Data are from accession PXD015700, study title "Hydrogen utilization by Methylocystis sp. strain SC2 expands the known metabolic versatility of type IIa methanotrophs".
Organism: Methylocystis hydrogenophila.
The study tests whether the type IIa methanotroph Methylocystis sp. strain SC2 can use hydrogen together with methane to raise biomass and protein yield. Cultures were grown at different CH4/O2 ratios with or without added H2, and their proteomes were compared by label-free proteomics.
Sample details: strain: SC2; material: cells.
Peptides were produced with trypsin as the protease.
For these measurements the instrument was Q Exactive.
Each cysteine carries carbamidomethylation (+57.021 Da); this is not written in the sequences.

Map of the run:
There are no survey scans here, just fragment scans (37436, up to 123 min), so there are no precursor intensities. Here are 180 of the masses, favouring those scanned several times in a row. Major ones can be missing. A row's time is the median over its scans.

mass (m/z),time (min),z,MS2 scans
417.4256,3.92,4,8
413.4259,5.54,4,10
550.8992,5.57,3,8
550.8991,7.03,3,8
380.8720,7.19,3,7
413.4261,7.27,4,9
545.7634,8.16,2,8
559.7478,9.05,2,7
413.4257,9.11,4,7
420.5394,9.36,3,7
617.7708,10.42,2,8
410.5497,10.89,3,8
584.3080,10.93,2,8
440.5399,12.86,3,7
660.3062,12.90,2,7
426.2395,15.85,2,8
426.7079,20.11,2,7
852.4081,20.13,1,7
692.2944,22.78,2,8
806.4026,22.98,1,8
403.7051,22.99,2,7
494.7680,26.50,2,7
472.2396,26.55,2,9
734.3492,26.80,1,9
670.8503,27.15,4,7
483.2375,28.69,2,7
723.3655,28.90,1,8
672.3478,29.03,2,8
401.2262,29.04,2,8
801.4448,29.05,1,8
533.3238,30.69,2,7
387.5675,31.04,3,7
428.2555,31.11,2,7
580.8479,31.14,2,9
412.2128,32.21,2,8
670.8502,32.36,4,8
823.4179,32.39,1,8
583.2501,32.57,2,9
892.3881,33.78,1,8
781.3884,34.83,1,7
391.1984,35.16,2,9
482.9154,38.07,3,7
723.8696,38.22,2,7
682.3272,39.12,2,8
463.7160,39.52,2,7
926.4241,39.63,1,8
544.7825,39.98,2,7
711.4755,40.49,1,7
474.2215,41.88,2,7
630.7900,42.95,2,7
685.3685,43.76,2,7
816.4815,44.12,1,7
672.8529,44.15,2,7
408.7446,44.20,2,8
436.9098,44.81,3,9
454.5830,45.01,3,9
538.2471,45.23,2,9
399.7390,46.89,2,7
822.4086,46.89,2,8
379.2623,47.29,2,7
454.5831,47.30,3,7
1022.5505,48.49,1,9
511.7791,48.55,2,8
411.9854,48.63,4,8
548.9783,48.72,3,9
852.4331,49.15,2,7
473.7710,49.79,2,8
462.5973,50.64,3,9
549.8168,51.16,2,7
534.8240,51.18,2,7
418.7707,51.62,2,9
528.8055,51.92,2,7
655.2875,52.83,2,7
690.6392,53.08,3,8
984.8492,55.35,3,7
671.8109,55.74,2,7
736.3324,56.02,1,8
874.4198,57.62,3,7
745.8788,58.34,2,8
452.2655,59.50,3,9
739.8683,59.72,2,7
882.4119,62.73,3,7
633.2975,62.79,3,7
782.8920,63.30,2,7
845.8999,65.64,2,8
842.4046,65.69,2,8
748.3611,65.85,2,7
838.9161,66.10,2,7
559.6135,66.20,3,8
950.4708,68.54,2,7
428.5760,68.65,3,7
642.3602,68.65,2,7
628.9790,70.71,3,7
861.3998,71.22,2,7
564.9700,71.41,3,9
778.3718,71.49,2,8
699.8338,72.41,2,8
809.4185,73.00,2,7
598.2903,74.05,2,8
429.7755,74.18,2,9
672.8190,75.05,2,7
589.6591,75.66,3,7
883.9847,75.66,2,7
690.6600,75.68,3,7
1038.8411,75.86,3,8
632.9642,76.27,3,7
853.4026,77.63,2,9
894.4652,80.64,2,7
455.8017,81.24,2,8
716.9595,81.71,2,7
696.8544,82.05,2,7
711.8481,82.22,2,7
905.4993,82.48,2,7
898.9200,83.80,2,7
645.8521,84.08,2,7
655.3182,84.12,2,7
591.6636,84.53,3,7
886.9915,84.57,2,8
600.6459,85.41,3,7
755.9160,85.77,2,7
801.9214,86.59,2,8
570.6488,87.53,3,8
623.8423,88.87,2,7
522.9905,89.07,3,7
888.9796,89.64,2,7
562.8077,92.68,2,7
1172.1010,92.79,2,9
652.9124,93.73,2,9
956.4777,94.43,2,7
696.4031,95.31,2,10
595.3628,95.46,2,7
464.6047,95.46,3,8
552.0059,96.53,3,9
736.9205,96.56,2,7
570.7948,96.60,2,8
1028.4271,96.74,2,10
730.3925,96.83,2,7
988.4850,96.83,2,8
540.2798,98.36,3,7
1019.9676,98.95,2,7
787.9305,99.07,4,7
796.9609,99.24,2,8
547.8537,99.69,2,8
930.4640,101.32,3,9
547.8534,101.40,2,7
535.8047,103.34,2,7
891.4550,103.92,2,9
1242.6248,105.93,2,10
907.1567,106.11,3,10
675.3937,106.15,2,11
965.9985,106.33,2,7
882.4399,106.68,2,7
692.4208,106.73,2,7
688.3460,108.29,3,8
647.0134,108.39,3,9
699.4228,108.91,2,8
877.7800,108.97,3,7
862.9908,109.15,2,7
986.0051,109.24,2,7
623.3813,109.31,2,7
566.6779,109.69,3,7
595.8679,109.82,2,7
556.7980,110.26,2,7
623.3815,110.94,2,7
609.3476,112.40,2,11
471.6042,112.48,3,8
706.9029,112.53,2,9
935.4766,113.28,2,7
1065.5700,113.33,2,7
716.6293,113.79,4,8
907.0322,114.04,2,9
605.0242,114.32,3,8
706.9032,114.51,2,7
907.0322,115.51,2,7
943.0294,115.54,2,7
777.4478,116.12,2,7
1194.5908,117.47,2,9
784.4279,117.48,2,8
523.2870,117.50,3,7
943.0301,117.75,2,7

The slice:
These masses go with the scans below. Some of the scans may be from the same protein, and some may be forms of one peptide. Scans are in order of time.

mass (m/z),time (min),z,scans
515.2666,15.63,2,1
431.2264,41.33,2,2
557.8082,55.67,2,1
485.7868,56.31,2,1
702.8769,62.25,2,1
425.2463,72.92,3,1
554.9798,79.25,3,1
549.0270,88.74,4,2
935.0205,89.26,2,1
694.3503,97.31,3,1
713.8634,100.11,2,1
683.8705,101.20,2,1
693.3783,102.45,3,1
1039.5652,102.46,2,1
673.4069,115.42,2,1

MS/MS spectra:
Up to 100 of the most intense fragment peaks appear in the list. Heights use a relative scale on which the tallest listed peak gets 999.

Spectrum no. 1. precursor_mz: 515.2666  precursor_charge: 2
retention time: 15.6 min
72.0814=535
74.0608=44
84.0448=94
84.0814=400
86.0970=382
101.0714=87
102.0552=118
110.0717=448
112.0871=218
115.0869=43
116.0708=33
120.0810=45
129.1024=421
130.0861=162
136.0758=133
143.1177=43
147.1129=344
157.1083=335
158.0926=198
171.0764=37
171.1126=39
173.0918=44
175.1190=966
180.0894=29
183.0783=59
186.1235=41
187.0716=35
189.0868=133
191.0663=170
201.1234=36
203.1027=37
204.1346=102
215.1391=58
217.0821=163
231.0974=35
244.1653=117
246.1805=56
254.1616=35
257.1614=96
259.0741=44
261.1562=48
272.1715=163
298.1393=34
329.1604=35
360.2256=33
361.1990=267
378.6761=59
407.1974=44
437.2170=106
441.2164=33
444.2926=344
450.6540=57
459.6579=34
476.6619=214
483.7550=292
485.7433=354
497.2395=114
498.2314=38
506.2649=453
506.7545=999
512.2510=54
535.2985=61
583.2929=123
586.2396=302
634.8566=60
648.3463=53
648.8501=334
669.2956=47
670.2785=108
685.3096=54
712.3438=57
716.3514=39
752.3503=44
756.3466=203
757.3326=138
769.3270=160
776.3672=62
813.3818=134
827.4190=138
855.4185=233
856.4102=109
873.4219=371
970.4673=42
Peak assignments: y1 +R = 175.1190; y4 +VAV = 444.2926; y7 +GCD = 776.3672; y8 +P = 873.4219; y8²⁺ = 437.2170; b2 +RP = 254.1616; b5 +GCD = 586.2396; b6 +V = 685.3096; b7 +A = 756.3466; b7²⁺ = 378.6761; b8 +V = 855.4185; y1-H2O = 157.1083; y1-NH3 = 158.0926; y2-NH3 = 257.1614; a8 = 827.4190; precursor-H2O²⁺ = 506.2649; precursor-NH3²⁺ = 506.7545; immonium V = 72.0814; immonium R-NH3 = 112.0871
Suggested sequence: RPGCDVAVR (99%)
Protein: adenosine deaminase (EHO51_15680, A0A3G8M9R4, Methylocystis rosea)

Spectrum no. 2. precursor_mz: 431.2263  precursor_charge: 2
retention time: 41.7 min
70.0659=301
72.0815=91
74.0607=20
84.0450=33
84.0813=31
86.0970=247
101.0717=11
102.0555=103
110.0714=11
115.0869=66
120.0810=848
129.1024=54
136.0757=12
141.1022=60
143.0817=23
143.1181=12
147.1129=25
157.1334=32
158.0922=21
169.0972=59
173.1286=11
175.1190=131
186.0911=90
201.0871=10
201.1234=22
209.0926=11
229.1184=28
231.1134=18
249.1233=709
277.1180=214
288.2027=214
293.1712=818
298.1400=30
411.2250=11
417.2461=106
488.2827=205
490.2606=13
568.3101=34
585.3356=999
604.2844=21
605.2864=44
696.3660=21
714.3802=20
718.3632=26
Peak assignments: y1 +R = 175.1190; y2 +L = 288.2027; y3 +E = 417.2461; y4 +A = 488.2827; y5 +P = 585.3356; y5²⁺ = 293.1712; y6 +E = 714.3802; b2 +FE = 277.1180; y1-NH3 = 158.0922; y5-NH3 = 568.3101; y6-H2O = 696.3660; a2 = 249.1233; int. PA-CO = 141.1022; int. PA = 169.0972; int. AE = 201.0871; int. EPA = 298.1400; int. PAEL = 411.2250; immonium P = 70.0659; immonium E-H2O = 84.0450; immonium L/I = 86.0970; immonium E = 102.0555; immonium F = 120.0810
Suggested sequence: FEPAELR (98%)
Protein: Cupredoxin domain-containing protein (F7D13_08635, A0ABX6EHH9, Methylocystis rosea)

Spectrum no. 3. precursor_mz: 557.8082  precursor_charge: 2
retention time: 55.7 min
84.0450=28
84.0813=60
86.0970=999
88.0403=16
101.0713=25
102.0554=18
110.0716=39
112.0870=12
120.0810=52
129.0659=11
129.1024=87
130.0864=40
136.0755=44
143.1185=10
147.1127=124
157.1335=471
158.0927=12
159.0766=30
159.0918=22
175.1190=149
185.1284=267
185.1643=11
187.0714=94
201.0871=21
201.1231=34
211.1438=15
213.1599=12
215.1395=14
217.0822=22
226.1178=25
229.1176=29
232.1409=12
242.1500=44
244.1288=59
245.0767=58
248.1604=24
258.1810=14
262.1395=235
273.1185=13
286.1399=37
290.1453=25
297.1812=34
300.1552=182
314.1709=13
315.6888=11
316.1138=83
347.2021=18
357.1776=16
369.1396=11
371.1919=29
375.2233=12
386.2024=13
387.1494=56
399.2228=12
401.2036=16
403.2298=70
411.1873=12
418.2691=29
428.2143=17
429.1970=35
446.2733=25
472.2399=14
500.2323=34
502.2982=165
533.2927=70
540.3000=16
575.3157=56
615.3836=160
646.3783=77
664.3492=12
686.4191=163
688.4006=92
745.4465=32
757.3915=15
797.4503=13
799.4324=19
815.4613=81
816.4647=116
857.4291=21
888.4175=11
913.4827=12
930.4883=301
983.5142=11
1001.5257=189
Peak assignments: -
Suggested sequence: unidentified

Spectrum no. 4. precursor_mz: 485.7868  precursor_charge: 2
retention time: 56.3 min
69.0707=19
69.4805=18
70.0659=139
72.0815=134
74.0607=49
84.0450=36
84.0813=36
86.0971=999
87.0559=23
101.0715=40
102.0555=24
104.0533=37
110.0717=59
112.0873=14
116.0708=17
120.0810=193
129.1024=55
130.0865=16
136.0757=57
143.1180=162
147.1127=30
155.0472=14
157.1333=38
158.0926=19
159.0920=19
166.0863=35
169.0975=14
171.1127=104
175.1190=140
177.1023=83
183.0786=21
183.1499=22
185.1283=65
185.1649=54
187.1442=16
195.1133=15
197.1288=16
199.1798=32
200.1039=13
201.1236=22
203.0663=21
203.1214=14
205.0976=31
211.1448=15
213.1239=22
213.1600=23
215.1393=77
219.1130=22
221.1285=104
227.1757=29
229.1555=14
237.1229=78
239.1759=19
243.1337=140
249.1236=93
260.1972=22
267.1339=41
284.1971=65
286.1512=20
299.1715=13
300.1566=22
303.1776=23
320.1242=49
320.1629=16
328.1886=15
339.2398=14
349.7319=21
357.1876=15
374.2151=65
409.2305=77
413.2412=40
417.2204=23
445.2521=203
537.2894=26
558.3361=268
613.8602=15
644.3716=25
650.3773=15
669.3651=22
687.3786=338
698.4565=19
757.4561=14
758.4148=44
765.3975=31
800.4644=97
Peak assignments: y1 +R = 175.1190; y2 +Q = 303.1776; y3 +A = 374.2151; y4 +A = 445.2521; y5 +I = 558.3361; y6 +E = 687.3786; y7 +I = 800.4644; b2 +GL = 171.1127; b3 +I = 284.1971; b4 +E = 413.2412; y1-NH3 = 158.0926; y2-NH3 = 286.1512; y3-NH3 = 357.1876; y6-H2O = 669.3651; a2 = 143.1180; int. IA-CO = 157.1333; int. IA = 185.1283; int. LI-CO = 199.1798; int. AQ = 200.1039; int. IE-CO = 215.1393; int. LI = 227.1757; int. IE = 243.1337; immonium E-H2O = 84.0450; immonium L/I = 86.0971; immonium Q = 101.0715; immonium E = 102.0555; immonium R-NH3 = 112.0873
Suggested sequence: GLIEIAAQR (99%)
Protein: Transcription-repair-coupling factor (mfd, A0A3G8M5L6, Methylocystis rosea)

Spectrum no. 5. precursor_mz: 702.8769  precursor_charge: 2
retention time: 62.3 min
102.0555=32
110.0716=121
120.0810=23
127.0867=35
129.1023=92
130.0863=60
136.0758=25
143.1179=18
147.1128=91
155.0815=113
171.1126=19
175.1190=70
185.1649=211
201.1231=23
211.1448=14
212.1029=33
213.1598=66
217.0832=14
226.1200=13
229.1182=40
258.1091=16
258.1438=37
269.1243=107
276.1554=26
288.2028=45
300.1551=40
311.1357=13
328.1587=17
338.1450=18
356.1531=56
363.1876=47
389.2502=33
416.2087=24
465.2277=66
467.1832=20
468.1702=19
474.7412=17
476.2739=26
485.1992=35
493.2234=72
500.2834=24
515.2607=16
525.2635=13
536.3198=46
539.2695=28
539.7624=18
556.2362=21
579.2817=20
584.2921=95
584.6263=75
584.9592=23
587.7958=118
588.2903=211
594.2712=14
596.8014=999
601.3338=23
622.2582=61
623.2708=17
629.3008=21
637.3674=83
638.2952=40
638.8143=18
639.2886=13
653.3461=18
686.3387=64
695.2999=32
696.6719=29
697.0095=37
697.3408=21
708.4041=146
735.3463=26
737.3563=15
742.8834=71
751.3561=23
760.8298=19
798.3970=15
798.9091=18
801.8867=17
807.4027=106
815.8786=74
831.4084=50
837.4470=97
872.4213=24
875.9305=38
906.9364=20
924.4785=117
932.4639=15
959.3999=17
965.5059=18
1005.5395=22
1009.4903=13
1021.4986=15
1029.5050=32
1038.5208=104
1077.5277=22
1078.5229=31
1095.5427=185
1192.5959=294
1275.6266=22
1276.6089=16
Peak assignments: y1 +R = 175.1190; y2 +L = 288.2028; y3 +T = 389.2502; y4 +F = 536.3198; y5 +T = 637.3674; y6 +A = 708.4041; y7 +E = 837.4470; y8 +S = 924.4785; y9 +N = 1038.5208; y10 +G = 1095.5427; y11 +P = 1192.5959; y11²⁺ = 596.8014; y12²⁺ +I = 653.3461; b2 +VI = 213.1598; y9-NH3 = 1021.4986; y10-H2O = 1077.5277; y10-NH3 = 1078.5229; y10-H2O²⁺ = 539.2695; y10-NH3²⁺ = 539.7624; y11-H2O²⁺ = 587.7958; y11-NH3²⁺ = 588.2903; b8-NH3 = 751.3561; a2 = 185.1649; int. PG-CO = 127.0867; int. PG = 155.0815; int. IP = 211.1448; int. SE = 217.0832; int. PGN = 269.1243; int. PGNSE = 485.1992; int. PGNSEA = 556.2362; immonium E = 102.0555; immonium F = 120.0810
Suggested sequence: VIPGNSEATFTLR (99%)
Protein: Cupredoxin domain-containing protein (F7D13_08635, A0ABX6EHH9, Methylocystis rosea)

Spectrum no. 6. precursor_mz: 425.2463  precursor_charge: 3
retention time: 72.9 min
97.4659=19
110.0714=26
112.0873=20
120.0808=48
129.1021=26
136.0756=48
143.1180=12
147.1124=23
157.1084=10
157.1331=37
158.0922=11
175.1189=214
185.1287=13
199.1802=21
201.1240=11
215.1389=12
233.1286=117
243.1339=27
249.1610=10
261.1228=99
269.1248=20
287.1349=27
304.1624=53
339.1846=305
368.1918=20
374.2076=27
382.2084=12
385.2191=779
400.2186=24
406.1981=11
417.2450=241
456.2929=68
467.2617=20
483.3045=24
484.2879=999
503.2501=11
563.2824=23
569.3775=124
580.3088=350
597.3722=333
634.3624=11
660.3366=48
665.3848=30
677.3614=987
Peak assignments: y1 +R = 175.1189; y2 +E = 304.1624; y3 +L = 417.2450; y4 +Y = 580.3088; y5 +P = 677.3614; y5²⁺ = 339.1846; b3 +RLD = 385.2191; b4 +V = 484.2879; b5 +L = 597.3722; y1-H2O = 157.1084; y1-NH3 = 158.0922; y2-NH3 = 287.1349; y3-NH3 = 400.2186; y4-NH3 = 563.2824; y5-NH3 = 660.3366; b3-NH3 = 368.1918; b4-NH3 = 467.2617; a4 = 456.2929; a5 = 569.3775; int. LE-CO = 215.1389; int. PY-CO = 233.1286; int. LE = 243.1339; int. PY = 261.1228; int. LPY = 374.2076; int. YLE = 406.1981; int. PYLE = 503.2501; immonium R-NH3 = 112.0873; immonium Y = 136.0756
Suggested sequence: RLDVLPYLER (99%)
Protein: Molybdenum ABC transporter ATP-binding protein (modC, A0ABX6EJU6, Methylocystis rosea)

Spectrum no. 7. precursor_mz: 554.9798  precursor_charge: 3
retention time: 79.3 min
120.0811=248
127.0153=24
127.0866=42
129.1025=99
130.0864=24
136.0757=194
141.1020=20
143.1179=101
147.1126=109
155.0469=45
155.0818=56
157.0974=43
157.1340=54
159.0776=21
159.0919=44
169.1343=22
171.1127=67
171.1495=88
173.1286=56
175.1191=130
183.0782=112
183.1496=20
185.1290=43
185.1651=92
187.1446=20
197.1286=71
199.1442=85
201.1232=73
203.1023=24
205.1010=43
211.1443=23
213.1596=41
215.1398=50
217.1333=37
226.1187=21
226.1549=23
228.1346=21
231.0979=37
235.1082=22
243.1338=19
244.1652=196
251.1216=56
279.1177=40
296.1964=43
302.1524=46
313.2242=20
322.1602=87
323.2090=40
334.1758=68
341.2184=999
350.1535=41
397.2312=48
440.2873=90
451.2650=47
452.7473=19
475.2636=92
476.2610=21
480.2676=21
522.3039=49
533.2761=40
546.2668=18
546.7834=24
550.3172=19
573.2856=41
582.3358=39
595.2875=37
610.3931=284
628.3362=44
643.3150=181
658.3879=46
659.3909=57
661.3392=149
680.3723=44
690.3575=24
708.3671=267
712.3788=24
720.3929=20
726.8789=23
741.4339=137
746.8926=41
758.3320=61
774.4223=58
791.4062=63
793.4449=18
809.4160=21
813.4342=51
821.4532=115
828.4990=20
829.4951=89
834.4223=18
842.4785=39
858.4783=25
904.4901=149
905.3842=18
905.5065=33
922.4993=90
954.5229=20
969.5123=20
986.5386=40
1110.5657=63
Peak assignments: y1 +K = 147.1126; y2 +P = 244.1652; y3 +P = 341.2184; y3²⁺ = 171.1127; y4 +V = 440.2873; y6 +GL = 610.3931; y7 +M = 741.4339; y8 +T = 842.4785; b2 +IS = 201.1232; b4 +LH = 451.2650; b5 +A = 522.3039; b7 +GE = 708.3671; b8 +L = 821.4532; b9 +T = 922.4993; b11 +MG = 1110.5657; y1-H2O = 129.1025; y1-NH3 = 130.0864; y2-H2O = 226.1549; y3-H2O = 323.2090; b3-H2O = 296.1964; b4-H2O²⁺ = 217.1333; b7-H2O = 690.3575; b9-H2O = 904.4901; b9-H2O²⁺ = 452.7473; b11-H2O²⁺ = 546.7834; a2 = 173.1286; a7 = 680.3723; int. VP-CO = 169.1343; int. LV-CO = 185.1651; int. LT-CO = 187.1446; int. VP = 197.1286; int. LV = 213.1596; int. LT = 215.1398; int. EL = 243.1338; int. MGL = 302.1524
Suggested sequence: ISLHAGELTMGLVPPK (99%)
Protein: adenosine deaminase (EHO51_15680, A0A3G8M9R4, Methylocystis rosea)

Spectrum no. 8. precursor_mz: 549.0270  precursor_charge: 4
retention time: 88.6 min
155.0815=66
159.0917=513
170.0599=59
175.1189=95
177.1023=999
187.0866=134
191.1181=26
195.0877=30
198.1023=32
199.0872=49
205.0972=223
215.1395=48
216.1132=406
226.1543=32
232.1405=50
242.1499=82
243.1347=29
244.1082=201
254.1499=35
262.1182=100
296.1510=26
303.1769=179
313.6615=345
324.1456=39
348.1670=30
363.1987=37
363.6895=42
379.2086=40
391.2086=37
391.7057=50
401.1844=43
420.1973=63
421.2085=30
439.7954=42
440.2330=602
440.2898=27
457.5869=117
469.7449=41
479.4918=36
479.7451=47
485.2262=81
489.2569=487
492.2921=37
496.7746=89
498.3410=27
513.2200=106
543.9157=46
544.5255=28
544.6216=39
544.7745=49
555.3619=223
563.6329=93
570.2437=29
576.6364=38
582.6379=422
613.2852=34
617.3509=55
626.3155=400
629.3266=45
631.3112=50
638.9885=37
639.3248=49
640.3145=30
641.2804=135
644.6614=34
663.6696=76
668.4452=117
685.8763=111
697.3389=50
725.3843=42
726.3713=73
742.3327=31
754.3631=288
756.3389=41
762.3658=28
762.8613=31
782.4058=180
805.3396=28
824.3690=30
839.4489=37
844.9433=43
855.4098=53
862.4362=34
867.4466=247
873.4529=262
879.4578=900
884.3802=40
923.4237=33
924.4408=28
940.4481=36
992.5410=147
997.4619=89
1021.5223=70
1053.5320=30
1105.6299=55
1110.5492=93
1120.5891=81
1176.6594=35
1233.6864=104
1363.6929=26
Peak assignments: -
Suggested sequence: no confident match

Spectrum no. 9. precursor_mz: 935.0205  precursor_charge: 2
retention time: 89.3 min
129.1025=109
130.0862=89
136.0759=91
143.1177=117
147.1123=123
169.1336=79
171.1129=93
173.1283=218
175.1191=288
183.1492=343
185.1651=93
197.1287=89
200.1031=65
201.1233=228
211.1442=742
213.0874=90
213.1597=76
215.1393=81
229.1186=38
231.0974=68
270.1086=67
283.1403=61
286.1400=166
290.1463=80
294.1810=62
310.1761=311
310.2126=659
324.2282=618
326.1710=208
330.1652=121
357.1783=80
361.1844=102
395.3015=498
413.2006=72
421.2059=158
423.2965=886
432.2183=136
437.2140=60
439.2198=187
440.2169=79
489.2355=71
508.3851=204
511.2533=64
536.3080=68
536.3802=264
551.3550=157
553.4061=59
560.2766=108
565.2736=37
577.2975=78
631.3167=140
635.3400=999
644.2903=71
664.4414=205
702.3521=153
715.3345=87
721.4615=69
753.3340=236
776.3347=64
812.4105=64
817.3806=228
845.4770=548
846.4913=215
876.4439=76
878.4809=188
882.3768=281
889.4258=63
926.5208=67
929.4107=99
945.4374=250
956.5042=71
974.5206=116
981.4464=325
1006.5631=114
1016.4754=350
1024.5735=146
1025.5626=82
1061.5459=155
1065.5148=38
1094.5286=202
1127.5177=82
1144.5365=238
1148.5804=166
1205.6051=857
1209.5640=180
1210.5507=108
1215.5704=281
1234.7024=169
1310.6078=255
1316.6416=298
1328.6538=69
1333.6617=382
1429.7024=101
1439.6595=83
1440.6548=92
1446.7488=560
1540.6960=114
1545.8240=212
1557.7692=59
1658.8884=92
Peak assignments: y1 +K = 147.1123; y2 +Y = 310.1761; y3 +E = 439.2198; y5 +PV = 635.3400; y7 +PL = 845.4770; y8 +E = 974.5206; y9 +S = 1061.5459; y10 +S = 1148.5804; y11 +G = 1205.6051; y12 +Q = 1333.6617; y13 +L = 1446.7488; y14 +V = 1545.8240; y15 +L = 1658.8884; y16²⁺ +P = 878.4809; b2 +LP = 211.1442; b3 +L = 324.2282; b4 +V = 423.2965; b5 +L = 536.3802; b6 +Q = 664.4414; b7 +G = 721.4615; b10 +SSE = 1024.5735; b12 +PL = 1234.7024; y1-H2O = 129.1025; y1-NH3 = 130.0862; y3-H2O = 421.2059; y8-H2O = 956.5042; y12-NH3 = 1316.6416; b10-H2O = 1006.5631; a2 = 183.1492; a4 = 395.3015; a5 = 508.3851; int. PV-CO = 169.1336; int. LV-CO = 185.1651; int. PV = 197.1287; int. VE-CO = 201.1233; int. LV = 213.1597; int. VE = 229.1186; int. PLV = 310.2126; int. PVE = 326.1710; int. PVEY = 489.2355; int. PLPVE = 536.3080; int. PLVLQ = 551.3550; immonium Y = 136.0759
Suggested sequence: LPLVLQGSSEPLPVEYK (99%)
Protein: 3-phosphoshikimate 1-carboxyvinyltransferase (aroA, A0ABX6EFB3, Methylocystis rosea)

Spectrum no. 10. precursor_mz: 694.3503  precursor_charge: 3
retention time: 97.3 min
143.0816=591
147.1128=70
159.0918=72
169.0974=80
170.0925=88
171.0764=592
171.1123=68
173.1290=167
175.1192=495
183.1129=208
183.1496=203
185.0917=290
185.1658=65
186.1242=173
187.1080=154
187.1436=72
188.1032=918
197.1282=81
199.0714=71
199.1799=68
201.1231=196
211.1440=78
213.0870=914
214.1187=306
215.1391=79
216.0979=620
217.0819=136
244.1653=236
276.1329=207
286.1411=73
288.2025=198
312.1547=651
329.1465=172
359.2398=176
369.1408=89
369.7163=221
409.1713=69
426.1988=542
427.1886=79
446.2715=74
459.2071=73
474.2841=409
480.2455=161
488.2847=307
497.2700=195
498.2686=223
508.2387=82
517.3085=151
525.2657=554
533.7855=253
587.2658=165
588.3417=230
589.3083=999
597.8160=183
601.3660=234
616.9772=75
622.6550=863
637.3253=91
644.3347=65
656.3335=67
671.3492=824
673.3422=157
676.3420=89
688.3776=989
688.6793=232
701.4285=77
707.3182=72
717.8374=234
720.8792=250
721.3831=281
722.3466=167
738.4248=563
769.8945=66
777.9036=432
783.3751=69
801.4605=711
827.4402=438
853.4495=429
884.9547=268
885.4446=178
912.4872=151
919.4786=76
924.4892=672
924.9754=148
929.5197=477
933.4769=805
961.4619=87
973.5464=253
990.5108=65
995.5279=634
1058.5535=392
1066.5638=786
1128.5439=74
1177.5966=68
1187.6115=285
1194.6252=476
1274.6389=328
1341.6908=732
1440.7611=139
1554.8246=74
Peak assignments: y1 +R = 175.1192; y2 +L = 288.2025; y3 +A = 359.2398; y5 +VE(me) = 601.3660; y6 +H = 738.4248; y6²⁺ = 369.7163; y7 +D = 853.4495; y8 +A = 924.4892; y9 +A = 995.5279; y9²⁺ = 498.2686; y10 +A = 1066.5638; y10²⁺ = 533.7855; y11 +Q = 1194.6252; y11²⁺ = 597.8160; y12 +F = 1341.6908; y12²⁺ = 671.3492; y13 +V = 1440.7611; y13²⁺ = 720.8792; y14²⁺ +N = 777.9036; y15²⁺ +V = 827.4402; y16²⁺ +D = 884.9547; y17²⁺ +P = 933.4769; y17³⁺ = 622.6550; y18³⁺ +T = 656.3335; b2 +NT = 216.0979; y11-NH3 = 1177.5966; b2-NH3 = 199.0714; b7-H2O = 722.3466; a2 = 188.1032; precursor-NH3³⁺ = 688.6793; int. AA = 143.0816; int. PD-CO = 185.0917; int. VN-CO = 186.1242; int. PD = 213.0870; int. VN = 214.1187; int. FQ = 276.1329; int. PDV = 312.1547; int. DVN = 329.1465; int. PDVN = 426.1988; int. PDVNV = 525.2657; y13²⁺+i = 721.3831
Suggested sequence: NTPDVNVFQAAADHVE(me)ALR (60%)
Protein: Transcription-repair-coupling factor (mfd, A0A3G8M5L6, Methylocystis rosea), if the peptide is right

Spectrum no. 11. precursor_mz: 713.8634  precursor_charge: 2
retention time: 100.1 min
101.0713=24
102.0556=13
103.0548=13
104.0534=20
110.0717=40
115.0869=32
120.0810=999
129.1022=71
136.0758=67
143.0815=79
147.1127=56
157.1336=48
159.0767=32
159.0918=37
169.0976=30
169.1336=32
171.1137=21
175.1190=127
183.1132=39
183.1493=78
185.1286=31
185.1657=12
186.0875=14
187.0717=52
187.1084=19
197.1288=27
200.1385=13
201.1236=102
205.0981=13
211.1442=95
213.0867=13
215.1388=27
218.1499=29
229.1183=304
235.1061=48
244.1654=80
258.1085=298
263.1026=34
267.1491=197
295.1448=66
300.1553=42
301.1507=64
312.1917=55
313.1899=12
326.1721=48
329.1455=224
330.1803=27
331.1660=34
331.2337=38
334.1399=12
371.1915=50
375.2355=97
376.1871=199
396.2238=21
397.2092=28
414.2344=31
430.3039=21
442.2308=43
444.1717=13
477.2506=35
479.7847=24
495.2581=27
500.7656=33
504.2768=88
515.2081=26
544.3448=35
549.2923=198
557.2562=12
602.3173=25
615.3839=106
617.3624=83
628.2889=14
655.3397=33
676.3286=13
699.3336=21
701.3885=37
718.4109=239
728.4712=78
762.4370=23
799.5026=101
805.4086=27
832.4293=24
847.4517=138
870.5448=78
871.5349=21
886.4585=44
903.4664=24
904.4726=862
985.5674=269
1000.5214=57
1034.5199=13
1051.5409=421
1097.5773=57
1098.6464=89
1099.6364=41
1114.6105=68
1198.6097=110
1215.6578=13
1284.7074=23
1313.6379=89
Peak assignments: y1 +R = 175.1190; y3 +SI = 375.2355; y4 +E = 504.2768; y5 +L = 617.3624; y6 +T = 718.4109; y7 +E = 847.4517; y8 +G = 904.4726; y9 +F = 1051.5409; y10 +F = 1198.6097; y11 +D = 1313.6379; b2 +LD = 229.1183; b3 +F = 376.1871; y6-NH3 = 701.3885; y8-H2O = 886.4585; y9-NH3 = 1034.5199; a2 = 201.1236; int. GE-CO = 159.0767; int. GE = 187.0717; int. TL-H2O = 197.1288; int. FG = 205.0981; int. TL = 215.1388; int. DF-CO = 235.1061; int. DF = 263.1026; int. FF-CO = 267.1491; int. FF = 295.1448; int. FGE = 334.1399; immonium E = 102.0556; immonium F = 120.0810
Suggested sequence: LDFFGETLESIR (99%)
Protein: Transcription-repair-coupling factor (mfd, A0A3G8M5L6, Methylocystis rosea)
Another precursor seems to contribute: AADAIDAAIANVLAK [z=2] - b2 = 143.0815; y1 = 147.1127; y2 = 218.1499; b3 = 258.1085; b4 = 329.1455; y3 = 331.2337; y4 = 430.3039; b5 = 442.2308; y5 = 544.3448; b6 = 557.2562; y6 = 615.3839; b8 = 699.3336; y7 = 728.4712; y8 = 799.5026; y9 = 870.5448; y10 = 985.5674; y11 = 1098.6464; y13 = 1284.7074

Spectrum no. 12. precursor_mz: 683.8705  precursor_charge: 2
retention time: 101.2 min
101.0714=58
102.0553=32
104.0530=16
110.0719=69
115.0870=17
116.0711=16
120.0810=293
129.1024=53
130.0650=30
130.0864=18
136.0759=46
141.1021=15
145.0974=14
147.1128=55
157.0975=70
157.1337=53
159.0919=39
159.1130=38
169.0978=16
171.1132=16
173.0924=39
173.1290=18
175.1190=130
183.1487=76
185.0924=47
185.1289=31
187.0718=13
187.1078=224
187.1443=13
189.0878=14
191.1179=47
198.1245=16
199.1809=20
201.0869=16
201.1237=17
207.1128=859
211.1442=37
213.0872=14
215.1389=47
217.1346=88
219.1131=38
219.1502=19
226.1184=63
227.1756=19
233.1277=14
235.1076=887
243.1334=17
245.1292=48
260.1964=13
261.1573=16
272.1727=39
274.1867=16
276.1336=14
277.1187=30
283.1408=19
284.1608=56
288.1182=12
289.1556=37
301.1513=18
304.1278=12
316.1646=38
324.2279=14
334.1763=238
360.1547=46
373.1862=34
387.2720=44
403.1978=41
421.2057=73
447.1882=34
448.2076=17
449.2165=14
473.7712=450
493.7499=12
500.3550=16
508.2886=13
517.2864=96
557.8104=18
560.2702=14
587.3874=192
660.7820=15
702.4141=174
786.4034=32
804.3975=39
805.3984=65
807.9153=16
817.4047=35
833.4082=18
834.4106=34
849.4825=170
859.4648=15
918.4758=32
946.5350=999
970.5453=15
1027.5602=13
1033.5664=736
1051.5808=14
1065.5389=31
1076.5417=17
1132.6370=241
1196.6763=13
Peak assignments: y1 +R = 175.1190; y2 +V = 274.1867; y3 +I = 387.2720; y4 +L = 500.3550; y5 +S = 587.3874; y6 +D = 702.4141; y7 +F = 849.4825; y8 +P = 946.5350; y8²⁺ = 473.7712; y9 +S = 1033.5664; y9²⁺ = 517.2864; y10 +V = 1132.6370; b2 +SF = 235.1076; b3 +V = 334.1763; b4 +S = 421.2057; y10-H2O²⁺ = 557.8104; b3-H2O = 316.1646; b4-H2O = 403.1978; a2 = 207.1128; int. SP-CO = 157.0975; int. VS-CO = 159.1130; int. VS-H2O = 169.0978; int. SL-CO = 173.1290; int. SP = 185.0924; int. VS = 187.1078; int. LI-CO = 199.1809; int. SL = 201.1237; int. PF-CO = 217.1346; int. LI = 227.1756; int. PF = 245.1292; int. VSP = 284.1608; int. PFD = 360.1547; int. SPFD = 447.1882; int. PFDSL = 560.2702; immonium F = 120.0810
Suggested sequence: SFVSPFDSLIVR (99%)
Protein: Transcription-repair-coupling factor (mfd, A0A3G8M5L6, Methylocystis rosea)

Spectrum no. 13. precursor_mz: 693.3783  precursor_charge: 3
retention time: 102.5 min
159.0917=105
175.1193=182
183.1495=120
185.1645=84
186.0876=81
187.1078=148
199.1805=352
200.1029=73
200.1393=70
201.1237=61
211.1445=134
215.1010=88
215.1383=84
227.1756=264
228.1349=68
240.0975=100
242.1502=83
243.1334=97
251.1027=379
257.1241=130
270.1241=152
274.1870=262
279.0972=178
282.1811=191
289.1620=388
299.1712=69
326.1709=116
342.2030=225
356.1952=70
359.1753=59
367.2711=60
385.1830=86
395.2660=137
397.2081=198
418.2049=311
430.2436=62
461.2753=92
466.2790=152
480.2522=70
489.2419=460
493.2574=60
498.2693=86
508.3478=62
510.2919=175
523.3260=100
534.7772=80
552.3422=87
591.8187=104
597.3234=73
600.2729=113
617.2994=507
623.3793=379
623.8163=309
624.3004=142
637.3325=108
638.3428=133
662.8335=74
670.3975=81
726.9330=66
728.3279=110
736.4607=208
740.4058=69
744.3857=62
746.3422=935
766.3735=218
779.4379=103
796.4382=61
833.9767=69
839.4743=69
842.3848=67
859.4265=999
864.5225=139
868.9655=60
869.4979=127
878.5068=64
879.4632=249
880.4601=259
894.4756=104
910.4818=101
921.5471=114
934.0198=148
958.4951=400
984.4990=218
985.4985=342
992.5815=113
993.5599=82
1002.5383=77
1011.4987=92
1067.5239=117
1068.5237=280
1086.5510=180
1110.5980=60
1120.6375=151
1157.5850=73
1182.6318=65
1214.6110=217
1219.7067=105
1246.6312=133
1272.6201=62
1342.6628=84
Peak assignments: y1 +R = 175.1193; y3 +GG = 289.1620; y4 +E = 418.2049; y5 +A = 489.2419; y6 +Q = 617.2994; y7 +E = 746.3422; y8 +L = 859.4265; y9 +V = 958.4951; y10 +Q = 1086.5510; y11 +A = 1157.5850; y12 +G = 1214.6110; y13 +Q = 1342.6628; y17²⁺ = 868.9655; b2 +IL = 227.1756; b3 +D = 342.2030; b5 +PL = 552.3422; b6 +A = 623.3793; b7 +L = 736.4607; b8 +Q = 864.5225; b9 +G = 921.5471; b10 +A = 992.5815; b11 +Q = 1120.6375; b12 +V = 1219.7067; y6-NH3 = 600.2729; y7-H2O = 728.3279; y10-H2O²⁺ = 534.7772; y13-H2O²⁺ = 662.8335; a2 = 199.1805; int. PL-CO = 183.1495; int. QG = 186.0876; int. AQ = 200.1029; int. QV-CO = 200.1393; int. PL = 211.1445; int. LE-CO = 215.1383; int. QV = 228.1349; int. LQ = 242.1502; int. LE = 243.1334; int. QGA = 257.1241; int. PLA = 282.1811; int. LQG = 299.1712; int. LDP = 326.1709; int. GAQV = 356.1952; int. QGAQ = 385.1830; int. PLAL = 395.2660; int. DPLA = 397.2081; int. PLALQ = 523.3260
Suggested sequence: ILDPLALQGAQVLEQAEGGR (99%)
Protein: 3-phosphoshikimate 1-carboxyvinyltransferase (aroA, A0ABX6EFB3, Methylocystis rosea)

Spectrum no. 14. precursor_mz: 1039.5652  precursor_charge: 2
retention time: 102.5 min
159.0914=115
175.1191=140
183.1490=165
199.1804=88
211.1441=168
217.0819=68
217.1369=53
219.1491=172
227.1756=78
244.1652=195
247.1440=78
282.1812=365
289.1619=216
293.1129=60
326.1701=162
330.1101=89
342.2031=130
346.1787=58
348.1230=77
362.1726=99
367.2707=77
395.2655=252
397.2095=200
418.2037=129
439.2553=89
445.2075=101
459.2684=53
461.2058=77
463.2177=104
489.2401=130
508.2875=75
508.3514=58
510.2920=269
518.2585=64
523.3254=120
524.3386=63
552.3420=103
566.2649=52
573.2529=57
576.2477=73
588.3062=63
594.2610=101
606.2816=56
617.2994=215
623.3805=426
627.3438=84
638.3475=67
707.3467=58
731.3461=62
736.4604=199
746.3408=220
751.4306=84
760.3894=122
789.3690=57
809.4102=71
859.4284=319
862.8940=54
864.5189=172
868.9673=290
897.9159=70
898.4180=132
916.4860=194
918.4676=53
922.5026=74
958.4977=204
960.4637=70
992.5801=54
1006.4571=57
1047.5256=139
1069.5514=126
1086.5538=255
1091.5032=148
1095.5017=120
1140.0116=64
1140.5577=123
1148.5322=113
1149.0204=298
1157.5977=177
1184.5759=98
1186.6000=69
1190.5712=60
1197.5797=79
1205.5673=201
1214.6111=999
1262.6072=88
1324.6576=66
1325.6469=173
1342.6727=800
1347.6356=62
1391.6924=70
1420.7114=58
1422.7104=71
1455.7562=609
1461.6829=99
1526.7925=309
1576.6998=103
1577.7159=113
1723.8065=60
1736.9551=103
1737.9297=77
Same neutral mass as scan 13, at another charge and at about the same time. Shared peaks include that scan's y7, y8, y9, y10, y11, y12, y13 and y17²⁺.
Peak assignments: y1 +R = 175.1191; y3 +GG = 289.1619; y4 +E = 418.2037; y5 +A = 489.2401; y6 +Q = 617.2994; y7 +E = 746.3408; y8 +L = 859.4284; y9 +V = 958.4977; y10 +Q = 1086.5538; y11 +A = 1157.5977; y12 +G = 1214.6111; y13 +Q = 1342.6727; y14 +L = 1455.7562; y15 +A = 1526.7925; y17²⁺ +PL = 868.9673; b2 +IL = 227.1756; b3 +D = 342.2031; b4 +P = 439.2553; b5 +L = 552.3420; b6 +A = 623.3805; b7 +L = 736.4604; b8 +Q = 864.5189; b10 +GA = 992.5801; y11-NH3 = 1140.5577; y12-NH3 = 1197.5797; y13-H2O = 1324.6576; y13-NH3 = 1325.6469; a2 = 199.1804; int. PL-CO = 183.1490; int. PL = 211.1441; int. PLA = 282.1812; int. LDP = 326.1701; int. PLAL = 395.2655; int. DPLA = 397.2095; int. PLALQ = 523.3254
Suggested sequence: ILDPLALQGAQVLEQAEGGR (99%)
Protein: 3-phosphoshikimate 1-carboxyvinyltransferase (aroA, A0ABX6EFB3, Methylocystis rosea)

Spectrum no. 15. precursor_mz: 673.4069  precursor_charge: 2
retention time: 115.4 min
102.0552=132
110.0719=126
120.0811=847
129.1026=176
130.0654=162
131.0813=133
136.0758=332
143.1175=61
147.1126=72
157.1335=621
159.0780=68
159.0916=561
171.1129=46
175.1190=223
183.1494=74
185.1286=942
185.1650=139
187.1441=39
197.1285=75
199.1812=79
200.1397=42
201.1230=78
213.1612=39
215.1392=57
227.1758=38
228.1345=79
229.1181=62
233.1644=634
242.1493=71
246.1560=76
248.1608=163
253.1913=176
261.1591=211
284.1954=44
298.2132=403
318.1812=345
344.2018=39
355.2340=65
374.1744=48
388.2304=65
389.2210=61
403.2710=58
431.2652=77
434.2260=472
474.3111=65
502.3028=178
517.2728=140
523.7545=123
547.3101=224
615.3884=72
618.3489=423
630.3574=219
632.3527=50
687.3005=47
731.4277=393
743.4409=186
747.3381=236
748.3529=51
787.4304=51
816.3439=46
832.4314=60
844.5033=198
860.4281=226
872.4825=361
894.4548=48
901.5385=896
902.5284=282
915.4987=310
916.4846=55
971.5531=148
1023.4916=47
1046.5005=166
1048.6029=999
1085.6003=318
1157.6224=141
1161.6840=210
Peak assignments: y1 +K = 147.1126; y2 +T = 248.1608; y4 +GE = 434.2260; y5 +I = 547.3101; y6 +A = 618.3489; y7 +L = 731.4277; y8 +L = 844.5033; y9 +G = 901.5385; y10 +F = 1048.6029; y11 +I = 1161.6840; b2 +AL = 185.1286; b3 +I = 298.2132; b5 +FG = 502.3028; b6 +L = 615.3884; y1-H2O = 129.1026; a2 = 157.1335; a5 = 474.3111; int. GL-CO = 143.1175; int. GL = 171.1129; int. LI-CO = 199.1812; int. LI = 227.1758; int. IF-CO = 233.1644; int. AIG = 242.1493; int. IF = 261.1591; int. GLL = 284.1954; int. IFG = 318.1812; int. GLLA = 355.2340; int. LIFG = 431.2652; immonium E = 102.0552; immonium F = 120.0811
Suggested sequence: ALIFGLLAIGETK (99%)
Protein: 3-phosphoshikimate 1-carboxyvinyltransferase (aroA, A0ABX6EFB3, Methylocystis rosea)

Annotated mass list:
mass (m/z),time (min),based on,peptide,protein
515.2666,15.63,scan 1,RPGCDVAVR,adenosine deaminase (A0A3G8M9R4)
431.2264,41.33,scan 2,FEPAELR,Cupredoxin domain-containing protein (A0ABX6EHH9)
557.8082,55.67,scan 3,unknown,-
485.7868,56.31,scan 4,GLIEIAAQR,mfd
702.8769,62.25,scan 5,VIPGNSEATFTLR,Cupredoxin domain-containing protein (A0ABX6EHH9)
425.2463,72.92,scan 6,RLDVLPYLER,modC
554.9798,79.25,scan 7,ISLHAGELTMGLVPPK,adenosine deaminase (A0A3G8M9R4)
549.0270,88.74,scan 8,unknown,-
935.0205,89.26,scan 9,LPLVLQGSSEPLPVEYK,aroA
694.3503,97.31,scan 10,NTPDVNVFQAAADHVE(me)ALR (uncertain),"mfd, if the peptide is right"
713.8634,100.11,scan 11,LDFFGETLESIR,mfd
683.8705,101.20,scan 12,SFVSPFDSLIVR,mfd
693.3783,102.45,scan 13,ILDPLALQGAQVLEQAEGGR,aroA
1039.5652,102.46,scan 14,ILDPLALQGAQVLEQAEGGR,aroA
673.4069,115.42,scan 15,ALIFGLLAIGETK,aroA

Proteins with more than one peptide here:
- Scans 1 and 7: 2 peptides of adenosine deaminase (EHO51_15680, A0A3G8M9R4, Methylocystis rosea). These scans cover residues 234-242 and 310-325 of its 534 residues.
- Scans 2 and 5: 2 peptides of Cupredoxin domain-containing protein (F7D13_08635, A0ABX6EHH9, Methylocystis rosea). These scans cover residues 39-45 and 76-88 of its 113 residues.
- Scans 4, 11 and 12: 3 peptides of Transcription-repair-coupling factor (mfd, A0A3G8M5L6, Methylocystis rosea). These scans cover residues 206-217, 596-604 and 817-828 of its 1179 residues. Scan 10 may belong here too.
- Scans 9, 13, 14 and 15: 3 peptides of 3-phosphoshikimate 1-carboxyvinyltransferase (aroA, A0ABX6EFB3, Methylocystis rosea). These scans cover residues 38-50 and 138-174 of its 448 residues.